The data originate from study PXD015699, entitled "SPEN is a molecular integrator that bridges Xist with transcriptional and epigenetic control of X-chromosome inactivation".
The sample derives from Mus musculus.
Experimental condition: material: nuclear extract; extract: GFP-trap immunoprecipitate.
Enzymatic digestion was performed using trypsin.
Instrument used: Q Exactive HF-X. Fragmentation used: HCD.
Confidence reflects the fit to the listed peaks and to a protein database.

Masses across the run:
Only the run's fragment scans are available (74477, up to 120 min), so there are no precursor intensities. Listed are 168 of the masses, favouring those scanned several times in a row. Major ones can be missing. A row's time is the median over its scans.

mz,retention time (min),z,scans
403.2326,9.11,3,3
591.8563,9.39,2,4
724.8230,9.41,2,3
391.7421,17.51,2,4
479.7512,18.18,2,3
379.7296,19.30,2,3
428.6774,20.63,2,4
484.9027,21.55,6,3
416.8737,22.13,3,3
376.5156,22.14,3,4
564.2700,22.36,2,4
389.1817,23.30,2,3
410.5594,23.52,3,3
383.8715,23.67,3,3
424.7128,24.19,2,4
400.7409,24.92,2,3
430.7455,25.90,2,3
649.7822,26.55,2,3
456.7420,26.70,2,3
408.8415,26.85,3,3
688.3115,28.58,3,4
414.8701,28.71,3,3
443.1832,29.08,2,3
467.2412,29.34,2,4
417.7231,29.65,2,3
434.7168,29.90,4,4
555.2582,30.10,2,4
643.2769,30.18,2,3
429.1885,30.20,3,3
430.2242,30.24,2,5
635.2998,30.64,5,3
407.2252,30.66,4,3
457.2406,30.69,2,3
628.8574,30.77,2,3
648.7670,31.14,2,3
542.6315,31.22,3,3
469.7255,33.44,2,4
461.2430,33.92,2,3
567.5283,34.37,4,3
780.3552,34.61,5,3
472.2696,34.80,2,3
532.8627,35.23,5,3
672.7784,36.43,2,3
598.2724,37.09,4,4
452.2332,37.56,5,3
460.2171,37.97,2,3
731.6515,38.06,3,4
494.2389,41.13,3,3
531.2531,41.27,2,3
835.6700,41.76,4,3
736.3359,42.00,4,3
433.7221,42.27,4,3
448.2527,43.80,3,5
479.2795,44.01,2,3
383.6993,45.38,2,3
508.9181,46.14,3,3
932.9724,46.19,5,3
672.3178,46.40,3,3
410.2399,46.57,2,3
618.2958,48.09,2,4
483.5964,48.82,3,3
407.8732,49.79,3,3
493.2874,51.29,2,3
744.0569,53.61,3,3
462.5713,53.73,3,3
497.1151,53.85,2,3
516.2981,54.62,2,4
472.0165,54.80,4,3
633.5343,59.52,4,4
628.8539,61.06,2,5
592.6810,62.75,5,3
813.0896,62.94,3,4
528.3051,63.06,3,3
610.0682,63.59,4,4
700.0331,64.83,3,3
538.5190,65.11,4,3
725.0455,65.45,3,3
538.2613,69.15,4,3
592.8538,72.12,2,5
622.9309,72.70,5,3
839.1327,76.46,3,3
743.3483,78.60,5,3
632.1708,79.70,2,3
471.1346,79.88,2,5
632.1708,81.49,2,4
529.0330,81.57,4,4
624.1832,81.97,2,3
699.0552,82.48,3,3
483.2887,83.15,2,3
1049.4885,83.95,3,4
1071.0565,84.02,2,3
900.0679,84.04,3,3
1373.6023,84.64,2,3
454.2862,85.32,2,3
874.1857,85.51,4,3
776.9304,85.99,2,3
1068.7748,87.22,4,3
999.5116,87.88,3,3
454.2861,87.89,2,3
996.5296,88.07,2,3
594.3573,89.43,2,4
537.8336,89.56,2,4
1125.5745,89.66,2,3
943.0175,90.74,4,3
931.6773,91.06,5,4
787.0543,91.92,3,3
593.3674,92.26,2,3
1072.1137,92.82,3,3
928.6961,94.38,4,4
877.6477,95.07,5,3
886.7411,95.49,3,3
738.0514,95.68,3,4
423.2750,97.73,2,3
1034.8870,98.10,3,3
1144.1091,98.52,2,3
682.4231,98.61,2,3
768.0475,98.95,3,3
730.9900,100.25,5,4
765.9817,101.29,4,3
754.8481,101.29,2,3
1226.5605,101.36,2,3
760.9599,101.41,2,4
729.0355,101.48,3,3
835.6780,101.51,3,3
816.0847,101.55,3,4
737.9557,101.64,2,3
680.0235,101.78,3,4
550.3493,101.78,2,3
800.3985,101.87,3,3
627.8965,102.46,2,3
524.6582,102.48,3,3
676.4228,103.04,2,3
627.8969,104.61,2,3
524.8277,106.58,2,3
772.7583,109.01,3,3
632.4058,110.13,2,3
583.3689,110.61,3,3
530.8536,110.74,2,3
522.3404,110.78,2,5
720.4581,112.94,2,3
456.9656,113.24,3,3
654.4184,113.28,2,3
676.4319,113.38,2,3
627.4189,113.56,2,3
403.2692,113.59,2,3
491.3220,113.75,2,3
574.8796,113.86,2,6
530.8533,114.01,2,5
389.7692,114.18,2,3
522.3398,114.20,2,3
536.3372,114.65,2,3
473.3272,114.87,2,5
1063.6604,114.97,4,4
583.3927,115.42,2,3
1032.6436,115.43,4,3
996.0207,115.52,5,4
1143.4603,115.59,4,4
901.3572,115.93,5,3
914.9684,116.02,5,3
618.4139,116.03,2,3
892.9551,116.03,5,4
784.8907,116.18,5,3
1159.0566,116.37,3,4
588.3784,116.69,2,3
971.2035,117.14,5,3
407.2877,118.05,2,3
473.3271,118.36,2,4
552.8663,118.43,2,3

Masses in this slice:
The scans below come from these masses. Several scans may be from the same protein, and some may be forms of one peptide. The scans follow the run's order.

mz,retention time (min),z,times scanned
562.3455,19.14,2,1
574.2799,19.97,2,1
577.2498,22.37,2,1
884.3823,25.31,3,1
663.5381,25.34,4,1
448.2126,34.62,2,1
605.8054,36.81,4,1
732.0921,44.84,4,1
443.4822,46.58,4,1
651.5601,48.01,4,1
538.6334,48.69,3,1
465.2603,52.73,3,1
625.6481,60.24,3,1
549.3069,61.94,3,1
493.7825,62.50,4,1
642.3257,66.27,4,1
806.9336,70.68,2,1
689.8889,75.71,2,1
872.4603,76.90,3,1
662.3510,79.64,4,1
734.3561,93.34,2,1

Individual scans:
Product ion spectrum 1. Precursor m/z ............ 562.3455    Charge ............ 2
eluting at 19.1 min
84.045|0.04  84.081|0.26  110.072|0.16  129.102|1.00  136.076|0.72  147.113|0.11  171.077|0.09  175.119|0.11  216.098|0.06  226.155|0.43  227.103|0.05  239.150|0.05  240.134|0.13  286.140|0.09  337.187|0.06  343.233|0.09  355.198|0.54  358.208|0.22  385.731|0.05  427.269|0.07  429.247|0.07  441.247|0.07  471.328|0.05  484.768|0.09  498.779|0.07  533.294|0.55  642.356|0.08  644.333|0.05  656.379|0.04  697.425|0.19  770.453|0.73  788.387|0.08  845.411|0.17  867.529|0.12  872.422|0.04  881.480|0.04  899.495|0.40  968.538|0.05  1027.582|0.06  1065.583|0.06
Best match: KQAVPEKPVK - probable
Annotated peaks: {"y1": 147.113, "y3": 343.233, "y4": 471.328, "y6": 697.425, "y8": 867.529, "b4": 427.269, "y1-H2O": 129.102, "b2-H2O": 239.150, "b2-NH3": 240.134, "Imm-E-H2O": 84.045, "Imm-K-NH3": 84.081}
Likely also present: GGYGGSSQAPNK (2+), giving y3 358.208, y4 429.247, y6 644.333, y8 788.387, y9 845.411

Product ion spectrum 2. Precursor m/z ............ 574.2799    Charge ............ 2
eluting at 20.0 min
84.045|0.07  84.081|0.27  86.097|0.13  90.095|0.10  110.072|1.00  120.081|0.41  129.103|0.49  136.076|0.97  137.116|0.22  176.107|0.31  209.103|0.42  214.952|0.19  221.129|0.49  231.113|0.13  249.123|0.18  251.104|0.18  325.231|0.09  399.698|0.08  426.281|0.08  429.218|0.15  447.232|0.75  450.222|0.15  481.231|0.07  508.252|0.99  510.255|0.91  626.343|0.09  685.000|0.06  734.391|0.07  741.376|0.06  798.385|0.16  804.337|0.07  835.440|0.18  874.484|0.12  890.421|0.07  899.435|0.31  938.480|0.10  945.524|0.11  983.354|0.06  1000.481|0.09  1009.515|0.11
Best match: FTTGDAM[+15.9949]SK[+8.0142]R[+10.0083] - probable
Annotated peaks: {"y5": 626.343, "y6": 741.376, "y7": 798.385, "y7^2+": 399.698, "y8": 899.435, "y8^2+": 450.222, "y9": 1000.481, "b2": 249.123, "y7-CH4SO": 734.391, "y8-CH4SO": 835.440, "b2-H2O": 231.113, "a2": 221.129, "Imm-F": 120.081}

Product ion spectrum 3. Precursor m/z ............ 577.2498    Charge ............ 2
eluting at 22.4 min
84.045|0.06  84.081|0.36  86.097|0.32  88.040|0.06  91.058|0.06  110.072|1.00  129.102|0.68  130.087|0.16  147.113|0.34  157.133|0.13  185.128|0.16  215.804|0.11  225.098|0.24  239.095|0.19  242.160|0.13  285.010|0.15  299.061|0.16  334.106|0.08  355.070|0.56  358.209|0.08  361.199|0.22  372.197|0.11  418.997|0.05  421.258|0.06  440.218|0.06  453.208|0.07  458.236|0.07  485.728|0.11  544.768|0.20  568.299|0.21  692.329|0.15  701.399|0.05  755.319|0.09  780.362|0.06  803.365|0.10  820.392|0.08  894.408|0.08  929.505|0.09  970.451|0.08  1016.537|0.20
Best match: DAM[+15.9949]QYASESK[+8.0142] - favoured
Annotated peaks: {"y2": 242.160, "y4": 458.236, "y6": 692.329, "y7": 820.392, "b3": 334.106, "y4-H2O": 440.218, "y7-NH3": 803.365, "a1": 88.040, "Imm-E-H2O": 84.045}

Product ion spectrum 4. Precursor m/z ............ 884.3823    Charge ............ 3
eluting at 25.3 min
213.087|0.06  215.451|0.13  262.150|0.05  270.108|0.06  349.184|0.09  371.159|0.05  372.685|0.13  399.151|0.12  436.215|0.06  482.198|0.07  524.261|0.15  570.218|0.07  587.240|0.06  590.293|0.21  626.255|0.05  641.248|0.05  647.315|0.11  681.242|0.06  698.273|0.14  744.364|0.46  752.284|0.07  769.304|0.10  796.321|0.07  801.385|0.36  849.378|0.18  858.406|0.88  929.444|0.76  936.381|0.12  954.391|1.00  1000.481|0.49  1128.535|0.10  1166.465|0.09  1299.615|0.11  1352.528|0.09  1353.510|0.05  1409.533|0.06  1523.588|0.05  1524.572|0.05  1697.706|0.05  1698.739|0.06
Best match: ASHGEGSGEAAPDGEGNQAAGGPGPGSSSR - secure
Annotated peaks: {"y2": 262.150, "y3": 349.184, "y4": 436.215, "y6": 590.293, "y7": 647.315, "y8": 744.364, "y8^2+": 372.685, "y9": 801.385, "y10": 858.406, "y11": 929.444, "y12": 1000.481, "y13": 1128.535, "y15": 1299.615, "y19^2+": 849.378, "b5": 482.198, "b7": 626.255, "b11": 954.391, "b13": 1166.465, "b15": 1352.528, "b17": 1523.588, "b11-H2O": 936.381, "internal-PD": 213.087, "internal-PDG": 270.108, "internal-PDGE": 399.151, "internal-PDGEGN": 570.218}

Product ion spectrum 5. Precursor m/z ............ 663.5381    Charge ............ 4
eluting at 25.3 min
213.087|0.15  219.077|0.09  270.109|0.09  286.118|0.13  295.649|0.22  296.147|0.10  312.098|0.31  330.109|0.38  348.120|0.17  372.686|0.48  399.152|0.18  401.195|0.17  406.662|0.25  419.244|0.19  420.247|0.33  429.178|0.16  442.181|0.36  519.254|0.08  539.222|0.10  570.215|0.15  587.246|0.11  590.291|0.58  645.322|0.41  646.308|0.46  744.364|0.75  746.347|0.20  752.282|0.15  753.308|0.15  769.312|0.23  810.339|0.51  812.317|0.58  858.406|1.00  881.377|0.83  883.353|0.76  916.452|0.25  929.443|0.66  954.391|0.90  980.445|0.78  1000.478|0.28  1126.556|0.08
Same neutral mass as scan 4, in a different charge state and at about the same time. Shared peaks include scan 4's b11, y6, y8, y8^2+, y10, y11 and y12.
Best match: ASHGEGSGEAAPDGEGNQAAGGPGPGSSSR - probable
Annotated peaks: {"y6": 590.291, "y6^2+": 295.649, "y8": 744.364, "y8^2+": 372.686, "y9^2+": 401.195, "y10": 858.406, "y11": 929.443, "y12": 1000.478, "b6": 539.222, "b9": 812.317, "b9^2+": 406.662, "b10": 883.353, "b10^2+": 442.181, "b11": 954.391, "internal-PD": 213.087, "internal-PDG": 270.109, "internal-PDGE": 399.152, "internal-PDGEGN": 570.215}

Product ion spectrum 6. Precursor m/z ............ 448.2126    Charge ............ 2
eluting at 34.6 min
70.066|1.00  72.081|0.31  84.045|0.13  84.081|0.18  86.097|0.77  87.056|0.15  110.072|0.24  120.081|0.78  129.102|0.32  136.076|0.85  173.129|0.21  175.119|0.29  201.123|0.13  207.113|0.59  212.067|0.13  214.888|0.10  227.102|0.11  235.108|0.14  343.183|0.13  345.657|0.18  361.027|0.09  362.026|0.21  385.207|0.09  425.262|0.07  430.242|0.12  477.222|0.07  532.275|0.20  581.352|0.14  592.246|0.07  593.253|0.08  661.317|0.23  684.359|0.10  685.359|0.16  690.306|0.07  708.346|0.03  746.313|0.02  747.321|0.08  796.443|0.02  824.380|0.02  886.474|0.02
Best match: AYEFAER[+10.0083] - favoured
Annotated peaks: {"y3": 385.207, "y4": 532.275, "y5": 661.317, "y6": 824.380, "b2": 235.108, "a2": 207.113, "Imm-E-H2O": 84.045, "Imm-F": 120.081, "Imm-Y": 136.076}

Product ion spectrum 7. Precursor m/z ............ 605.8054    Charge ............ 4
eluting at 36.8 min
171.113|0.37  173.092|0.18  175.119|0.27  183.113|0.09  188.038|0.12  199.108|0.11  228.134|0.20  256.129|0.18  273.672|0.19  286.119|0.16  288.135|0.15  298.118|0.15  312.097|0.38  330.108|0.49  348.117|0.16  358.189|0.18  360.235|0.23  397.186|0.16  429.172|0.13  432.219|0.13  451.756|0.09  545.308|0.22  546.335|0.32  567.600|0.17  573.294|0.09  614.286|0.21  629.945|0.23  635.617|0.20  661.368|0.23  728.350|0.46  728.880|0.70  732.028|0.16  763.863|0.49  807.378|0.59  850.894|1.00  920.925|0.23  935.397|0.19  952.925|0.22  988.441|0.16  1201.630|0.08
Best match: INKDMGTMRQDIDTQKIQER - probable
Annotated peaks: {"y1": 175.119, "y3": 432.219, "y4": 545.308, "y7^2+": 451.756, "b2": 228.134}

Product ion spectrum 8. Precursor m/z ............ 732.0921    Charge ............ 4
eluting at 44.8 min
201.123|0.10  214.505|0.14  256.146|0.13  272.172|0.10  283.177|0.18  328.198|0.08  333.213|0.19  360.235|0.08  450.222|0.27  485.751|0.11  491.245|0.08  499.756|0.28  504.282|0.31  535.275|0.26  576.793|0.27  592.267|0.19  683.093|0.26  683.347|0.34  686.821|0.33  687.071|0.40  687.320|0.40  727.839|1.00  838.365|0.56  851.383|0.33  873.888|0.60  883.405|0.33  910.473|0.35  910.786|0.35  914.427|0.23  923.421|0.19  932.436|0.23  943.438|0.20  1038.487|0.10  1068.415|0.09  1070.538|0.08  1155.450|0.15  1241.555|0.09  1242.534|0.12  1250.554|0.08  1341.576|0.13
Best match: no peptide assigned

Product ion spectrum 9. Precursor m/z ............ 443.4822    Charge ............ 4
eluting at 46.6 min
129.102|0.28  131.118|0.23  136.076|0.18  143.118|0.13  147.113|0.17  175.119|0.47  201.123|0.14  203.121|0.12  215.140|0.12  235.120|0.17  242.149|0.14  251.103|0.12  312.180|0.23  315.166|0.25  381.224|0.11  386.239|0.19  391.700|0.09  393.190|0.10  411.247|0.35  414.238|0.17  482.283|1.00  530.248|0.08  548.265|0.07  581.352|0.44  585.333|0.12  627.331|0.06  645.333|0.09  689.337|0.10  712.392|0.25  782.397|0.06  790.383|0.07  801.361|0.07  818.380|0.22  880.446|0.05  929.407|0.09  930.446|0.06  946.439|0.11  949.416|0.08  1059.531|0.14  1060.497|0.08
Best match: LQFRDVNGEMVAVHR - secure
Annotated peaks: {"y1": 175.119, "y2": 312.180, "y3": 411.247, "y4": 482.283, "y5": 581.352, "y6": 712.392, "b2": 242.149, "b9": 1059.531, "y8-H2O": 880.446, "b14-NH3^2+": 790.383}

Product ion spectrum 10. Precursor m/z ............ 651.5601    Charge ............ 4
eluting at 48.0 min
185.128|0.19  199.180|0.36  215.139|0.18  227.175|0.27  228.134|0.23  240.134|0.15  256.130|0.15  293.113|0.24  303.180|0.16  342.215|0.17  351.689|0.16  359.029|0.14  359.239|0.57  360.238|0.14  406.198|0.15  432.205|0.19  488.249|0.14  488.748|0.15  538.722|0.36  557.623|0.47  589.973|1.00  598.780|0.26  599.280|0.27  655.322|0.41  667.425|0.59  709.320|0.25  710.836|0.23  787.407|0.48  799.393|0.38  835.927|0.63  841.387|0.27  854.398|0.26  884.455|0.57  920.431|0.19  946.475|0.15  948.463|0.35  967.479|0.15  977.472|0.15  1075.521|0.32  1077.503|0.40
Best match: MEKVFQGTDEQLNDLYHNHQR as its M+1 isotope - probable
Annotated peaks: {"y2": 303.180, "y6": 854.398, "y7": 967.479, "y9^2+": 598.780, "y10^2+": 655.322, "y13^2+": 841.387, "y15^2+": 920.431, "b4": 488.249, "y11-NH3^2+": 710.836, "y9^2+ M+1": 599.280}

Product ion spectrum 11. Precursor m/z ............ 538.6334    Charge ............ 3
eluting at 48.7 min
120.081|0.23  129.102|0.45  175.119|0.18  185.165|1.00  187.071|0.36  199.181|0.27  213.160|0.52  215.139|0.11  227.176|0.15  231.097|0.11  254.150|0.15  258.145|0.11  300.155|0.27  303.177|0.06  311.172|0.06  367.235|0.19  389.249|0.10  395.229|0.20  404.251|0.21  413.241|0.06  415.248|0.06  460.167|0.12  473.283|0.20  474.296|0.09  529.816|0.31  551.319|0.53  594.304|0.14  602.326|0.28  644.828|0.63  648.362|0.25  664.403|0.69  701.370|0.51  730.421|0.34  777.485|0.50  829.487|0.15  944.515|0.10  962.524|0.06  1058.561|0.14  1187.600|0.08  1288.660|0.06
Best match: VLITENDVKEGLQR - secure
Annotated peaks: {"y1": 175.119, "y2": 303.177, "y4": 473.283, "y5": 602.326, "y6": 730.421, "y7": 829.487, "y7^2+": 415.248, "y8": 944.515, "y9": 1058.561, "y10": 1187.600, "y10^2+": 594.304, "y11": 1288.660, "y11^2+": 644.828, "y12^2+": 701.370, "b2": 213.160, "a2": 185.165, "internal-LI-CO": 199.181, "internal-IT": 215.139, "internal-LI": 227.176, "internal-TE": 231.097, "internal-KE": 258.145, "internal-TEND": 460.167}
Likely also present: EGIILFKEK (2+), giving b2 187.071, b3 300.155, y3 404.251, b4 413.241, y4 551.319, y5 664.403, y6 777.485

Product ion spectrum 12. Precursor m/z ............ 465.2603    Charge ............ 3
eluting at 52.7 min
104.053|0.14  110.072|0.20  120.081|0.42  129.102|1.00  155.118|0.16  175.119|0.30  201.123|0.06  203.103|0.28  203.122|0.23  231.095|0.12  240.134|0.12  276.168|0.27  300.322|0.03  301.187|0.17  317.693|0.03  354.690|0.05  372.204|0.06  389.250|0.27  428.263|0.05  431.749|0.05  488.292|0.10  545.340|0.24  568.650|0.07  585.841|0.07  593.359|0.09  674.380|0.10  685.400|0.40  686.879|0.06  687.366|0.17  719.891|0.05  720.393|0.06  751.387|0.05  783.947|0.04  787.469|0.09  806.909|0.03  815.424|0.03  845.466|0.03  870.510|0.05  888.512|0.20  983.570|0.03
Best match: TEFKTLEGVITR - secure
Annotated peaks: {"y1": 175.119, "y2": 276.168, "y3": 389.250, "y5": 545.340, "y6": 674.380, "y7": 787.469, "y8": 888.512, "b2": 231.095, "b6": 720.393, "y8-H2O": 870.510, "a2": 203.103, "Imm-F": 120.081}

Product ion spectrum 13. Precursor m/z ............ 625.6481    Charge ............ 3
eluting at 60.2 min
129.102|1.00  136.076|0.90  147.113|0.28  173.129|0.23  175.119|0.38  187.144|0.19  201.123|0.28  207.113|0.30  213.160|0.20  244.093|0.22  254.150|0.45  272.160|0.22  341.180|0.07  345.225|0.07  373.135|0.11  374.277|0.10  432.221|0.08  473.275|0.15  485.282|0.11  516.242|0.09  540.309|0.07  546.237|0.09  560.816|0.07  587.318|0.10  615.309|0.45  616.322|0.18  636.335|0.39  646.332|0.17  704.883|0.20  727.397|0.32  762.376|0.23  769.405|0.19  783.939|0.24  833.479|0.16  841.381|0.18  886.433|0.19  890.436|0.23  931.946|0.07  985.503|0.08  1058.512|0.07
Best match: REETVFQVSYPSAFSK - probable
Annotated peaks: {"y1": 147.113, "y6": 636.335, "y8": 886.433, "y9": 985.503, "b4": 516.242, "b5": 615.309, "b6": 762.376, "b7": 890.436, "y1-H2O": 129.102, "a5": 587.318, "Imm-Y": 136.076}

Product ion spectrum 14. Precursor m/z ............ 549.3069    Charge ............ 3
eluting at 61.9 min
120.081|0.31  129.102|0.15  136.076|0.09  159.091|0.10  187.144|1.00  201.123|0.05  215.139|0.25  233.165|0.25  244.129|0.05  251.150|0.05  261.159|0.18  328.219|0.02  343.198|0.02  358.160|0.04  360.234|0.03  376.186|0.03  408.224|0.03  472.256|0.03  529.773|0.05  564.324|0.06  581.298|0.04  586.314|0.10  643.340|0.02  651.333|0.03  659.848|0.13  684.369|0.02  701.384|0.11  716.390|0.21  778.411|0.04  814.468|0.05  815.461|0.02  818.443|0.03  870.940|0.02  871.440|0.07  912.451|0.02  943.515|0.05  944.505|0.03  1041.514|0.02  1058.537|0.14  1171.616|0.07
Best match: TILFIDEIHRFNK - secure
Annotated peaks: {"y2": 261.159, "y3": 408.224, "y4": 564.324, "y5": 701.384, "y6": 814.468, "y7": 943.515, "y7^2+": 472.256, "y8": 1058.537, "y8^2+": 529.773, "y9": 1171.616, "y9^2+": 586.314, "y10^2+": 659.848, "y11^2+": 716.390, "b2": 215.139, "b3": 328.219, "y1-H2O": 129.102, "y2-NH3": 244.129, "y8-NH3": 1041.514, "y10-NH3^2+": 651.333, "a2": 187.144, "internal-IH": 251.150, "internal-IDE": 358.160, "internal-FID": 376.186, "Imm-F": 120.081}

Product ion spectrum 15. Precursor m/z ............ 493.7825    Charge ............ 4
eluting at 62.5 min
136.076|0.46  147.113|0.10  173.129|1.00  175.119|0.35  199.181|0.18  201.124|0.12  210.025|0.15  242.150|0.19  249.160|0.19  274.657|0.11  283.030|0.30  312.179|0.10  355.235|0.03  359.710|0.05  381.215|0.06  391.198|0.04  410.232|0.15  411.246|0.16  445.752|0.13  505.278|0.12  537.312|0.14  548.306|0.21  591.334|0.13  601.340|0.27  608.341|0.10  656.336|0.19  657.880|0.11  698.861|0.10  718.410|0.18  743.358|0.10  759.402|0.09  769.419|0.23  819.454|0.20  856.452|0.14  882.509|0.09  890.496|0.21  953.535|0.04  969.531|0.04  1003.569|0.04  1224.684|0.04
Best match: SIDVRDGILLATGLHVHR - secure
Annotated peaks: {"y1": 175.119, "y2": 312.179, "y3": 411.246, "y4": 548.306, "y4^2+": 274.657, "y6": 718.410, "y6^2+": 359.710, "y7": 819.454, "y7^2+": 410.232, "y8": 890.496, "y8^2+": 445.752, "y9": 1003.569, "y16^3+": 591.334, "b2": 201.124, "b7": 743.358, "b8": 856.452, "b9": 969.531, "a2": 173.129}

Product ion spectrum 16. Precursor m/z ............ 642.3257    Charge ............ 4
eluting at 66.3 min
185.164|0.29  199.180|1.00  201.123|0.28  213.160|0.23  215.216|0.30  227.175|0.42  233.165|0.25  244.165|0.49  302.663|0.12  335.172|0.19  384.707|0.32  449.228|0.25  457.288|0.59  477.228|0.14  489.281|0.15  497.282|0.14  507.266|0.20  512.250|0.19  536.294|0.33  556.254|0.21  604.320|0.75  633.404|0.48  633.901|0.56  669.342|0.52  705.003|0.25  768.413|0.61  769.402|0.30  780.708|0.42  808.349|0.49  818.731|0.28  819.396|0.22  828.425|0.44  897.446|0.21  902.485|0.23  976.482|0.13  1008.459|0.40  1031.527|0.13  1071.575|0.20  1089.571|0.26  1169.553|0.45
Best match: ILIDIREYWMDSEGEMKPGRK - uncertain
Annotated peaks: {"y4": 457.288, "y8": 902.485, "y9": 1031.527, "y19^3+": 780.708, "b2": 227.175, "y9-H2O^2+": 507.266, "a2": 199.180}

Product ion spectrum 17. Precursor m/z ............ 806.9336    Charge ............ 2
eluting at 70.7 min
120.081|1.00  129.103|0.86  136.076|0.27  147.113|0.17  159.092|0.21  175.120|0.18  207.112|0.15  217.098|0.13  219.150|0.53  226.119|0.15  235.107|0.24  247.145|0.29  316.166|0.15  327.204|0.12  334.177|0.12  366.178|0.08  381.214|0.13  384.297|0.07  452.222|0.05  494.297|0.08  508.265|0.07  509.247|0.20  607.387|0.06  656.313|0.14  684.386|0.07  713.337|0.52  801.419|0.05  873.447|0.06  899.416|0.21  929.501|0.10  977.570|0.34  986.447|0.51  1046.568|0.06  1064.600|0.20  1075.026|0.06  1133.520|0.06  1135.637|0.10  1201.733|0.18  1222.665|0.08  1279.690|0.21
Best match: FSVGSASPSSVLLYAK - secure
Annotated peaks: {"y1": 147.113, "y3": 381.214, "y4": 494.297, "y5": 607.387, "y9": 977.570, "y10": 1064.600, "y11": 1135.637, "y12": 1222.665, "y13": 1279.690, "b2": 235.107, "b3": 334.177, "y1-H2O": 129.103, "b2-H2O": 217.098, "b3-H2O": 316.166, "a2": 207.112, "Imm-F": 120.081, "Imm-Y": 136.076}

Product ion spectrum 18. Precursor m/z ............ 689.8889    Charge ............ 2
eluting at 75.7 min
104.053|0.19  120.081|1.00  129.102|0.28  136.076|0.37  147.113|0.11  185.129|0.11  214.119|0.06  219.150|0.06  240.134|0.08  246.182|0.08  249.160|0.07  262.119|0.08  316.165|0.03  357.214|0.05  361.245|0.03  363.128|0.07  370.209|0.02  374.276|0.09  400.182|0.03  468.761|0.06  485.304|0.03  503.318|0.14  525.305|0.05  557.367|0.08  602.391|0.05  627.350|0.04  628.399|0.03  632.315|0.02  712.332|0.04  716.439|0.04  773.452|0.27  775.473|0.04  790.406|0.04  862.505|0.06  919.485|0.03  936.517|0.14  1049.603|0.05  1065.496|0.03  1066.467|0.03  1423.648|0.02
Best match: LAANFSFAPVTKL - secure
Annotated peaks: {"y3": 361.245, "y5": 557.367, "y6": 628.399, "y7": 775.473, "y8": 862.505, "b2": 185.129, "b4": 370.209, "internal-FAP": 316.165, "Imm-F": 120.081}

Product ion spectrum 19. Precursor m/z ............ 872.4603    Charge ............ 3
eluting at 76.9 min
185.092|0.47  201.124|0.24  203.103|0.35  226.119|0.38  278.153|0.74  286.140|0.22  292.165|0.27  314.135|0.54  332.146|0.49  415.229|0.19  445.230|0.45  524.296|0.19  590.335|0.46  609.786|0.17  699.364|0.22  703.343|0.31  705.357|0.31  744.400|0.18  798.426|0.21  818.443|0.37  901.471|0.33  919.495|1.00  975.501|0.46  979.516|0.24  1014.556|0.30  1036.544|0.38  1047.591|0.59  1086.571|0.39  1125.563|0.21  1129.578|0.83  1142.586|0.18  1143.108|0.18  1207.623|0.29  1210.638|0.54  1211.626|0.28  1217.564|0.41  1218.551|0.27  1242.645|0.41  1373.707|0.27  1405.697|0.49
Best match: TTELVNKDLDIYYKTLDQAIMK - secure
Annotated peaks: {"y2": 278.153, "y5": 590.335, "y6": 705.357, "y7": 818.443, "y8": 919.495, "y9": 1047.591, "y9^2+": 524.296, "y10": 1210.638, "y11": 1373.707, "y16^2+": 979.516, "y17^2+": 1036.544, "b2": 203.103, "b3": 332.146, "b4": 445.230, "b8": 901.471, "b9": 1014.556, "b10": 1129.578, "b11": 1242.645, "b12": 1405.697, "b2-H2O": 185.092, "b3-H2O": 314.135, "internal-YK": 292.165}

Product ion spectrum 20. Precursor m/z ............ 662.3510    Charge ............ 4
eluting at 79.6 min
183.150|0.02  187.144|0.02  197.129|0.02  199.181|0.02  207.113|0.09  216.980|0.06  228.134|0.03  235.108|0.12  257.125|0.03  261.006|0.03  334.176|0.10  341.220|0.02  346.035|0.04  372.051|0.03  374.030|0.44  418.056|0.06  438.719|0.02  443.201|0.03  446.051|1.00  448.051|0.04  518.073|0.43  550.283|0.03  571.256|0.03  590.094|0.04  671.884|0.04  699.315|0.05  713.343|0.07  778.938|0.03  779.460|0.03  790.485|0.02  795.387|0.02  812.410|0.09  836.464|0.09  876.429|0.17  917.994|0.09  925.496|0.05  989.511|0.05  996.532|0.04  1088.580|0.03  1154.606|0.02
Best match: QQWQQLYDTLNAWKQNLNKVK - probable
Annotated peaks: {"y11^2+": 671.884, "y13^2+": 778.938, "y14^2+": 836.464, "y15^2+": 917.994, "b2": 257.125, "b3": 443.201, "b4": 571.256, "b5": 699.315, "b6": 812.410, "b6-NH3": 795.387}

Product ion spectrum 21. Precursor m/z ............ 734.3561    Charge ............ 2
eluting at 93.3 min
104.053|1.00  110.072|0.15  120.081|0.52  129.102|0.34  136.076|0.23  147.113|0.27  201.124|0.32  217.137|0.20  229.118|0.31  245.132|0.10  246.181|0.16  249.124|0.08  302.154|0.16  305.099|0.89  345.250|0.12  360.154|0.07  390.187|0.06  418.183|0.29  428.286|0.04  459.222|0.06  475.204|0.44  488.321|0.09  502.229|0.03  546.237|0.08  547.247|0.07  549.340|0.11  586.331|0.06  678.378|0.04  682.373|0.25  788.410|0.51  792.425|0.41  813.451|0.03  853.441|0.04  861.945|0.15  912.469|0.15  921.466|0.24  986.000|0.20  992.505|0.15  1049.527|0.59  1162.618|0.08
Best match: unassigned

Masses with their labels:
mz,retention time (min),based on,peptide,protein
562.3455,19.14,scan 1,KQAVPEKPVK,Sub1
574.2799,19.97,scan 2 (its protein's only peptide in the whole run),FTTGDAM[+15.9949]SK[+8.0142]R[+10.0083],Cotl1 (rests on one peptide)
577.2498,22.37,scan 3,DAM[+15.9949]QYASESK[+8.0142] (uncertain),"Cltc, if the peptide is right"
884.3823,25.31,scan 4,ASHGEGSGEAAPDGEGNQAAGGPGPGSSSR,Fiz1
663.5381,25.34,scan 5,ASHGEGSGEAAPDGEGNQAAGGPGPGSSSR,Fiz1
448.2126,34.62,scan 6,AYEFAER[+10.0083] (uncertain),"Cltc, if the peptide is right"
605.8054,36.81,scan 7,INKDMGTMRQDIDTQKIQER,Rad50
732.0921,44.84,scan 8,unlabelled,-
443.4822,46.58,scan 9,LQFRDVNGEMVAVHR,Rad50
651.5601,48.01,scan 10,MEKVFQGTDEQLNDLYHNHQR as its M+1 isotope,Rad50
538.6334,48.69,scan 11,VLITENDVKEGLQR,Wrnip1
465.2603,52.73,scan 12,TEFKTLEGVITR,Rad50
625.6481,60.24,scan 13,REETVFQVSYPSAFSK,Marf1
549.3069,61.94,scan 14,TILFIDEIHRFNK,Wrnip1
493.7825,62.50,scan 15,SIDVRDGILLATGLHVHR,Rxrb
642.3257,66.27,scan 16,ILIDIREYWMDSEGEMKPGRK (uncertain),"Sub1, if the peptide is right"
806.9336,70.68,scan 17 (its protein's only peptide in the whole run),FSVGSASPSSVLLYAK,Gnpat (rests on one peptide)
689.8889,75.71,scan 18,LAANFSFAPVTKL,Marf1
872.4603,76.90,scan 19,TTELVNKDLDIYYKTLDQAIMK,Rad50
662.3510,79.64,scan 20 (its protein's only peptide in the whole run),QQWQQLYDTLNAWKQNLNKVK,Eif3m (rests on one peptide)
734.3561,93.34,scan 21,unlabelled,-

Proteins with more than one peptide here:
- Scans 7, 9, 10, 12 and 19: 5 peptides of DNA repair protein RAD50 (Rad50, P70388). These scans cover residues 84-98, 109-120, 293-313, 997-1016 and 1113-1134 of its 1312 residues.
- Scans 11 and 14: 2 peptides of ATPase WRNIP1 (Wrnip1, Q91XU0). These scans cover residues 318-330 and 469-482 of its 660 residues.
- Scans 13 and 18: 2 peptides of Meiosis regulator and mRNA stability factor 1 (Marf1, Q8BJ34). These scans cover residues 722-737 and 1718-1730 of its 1730 residues.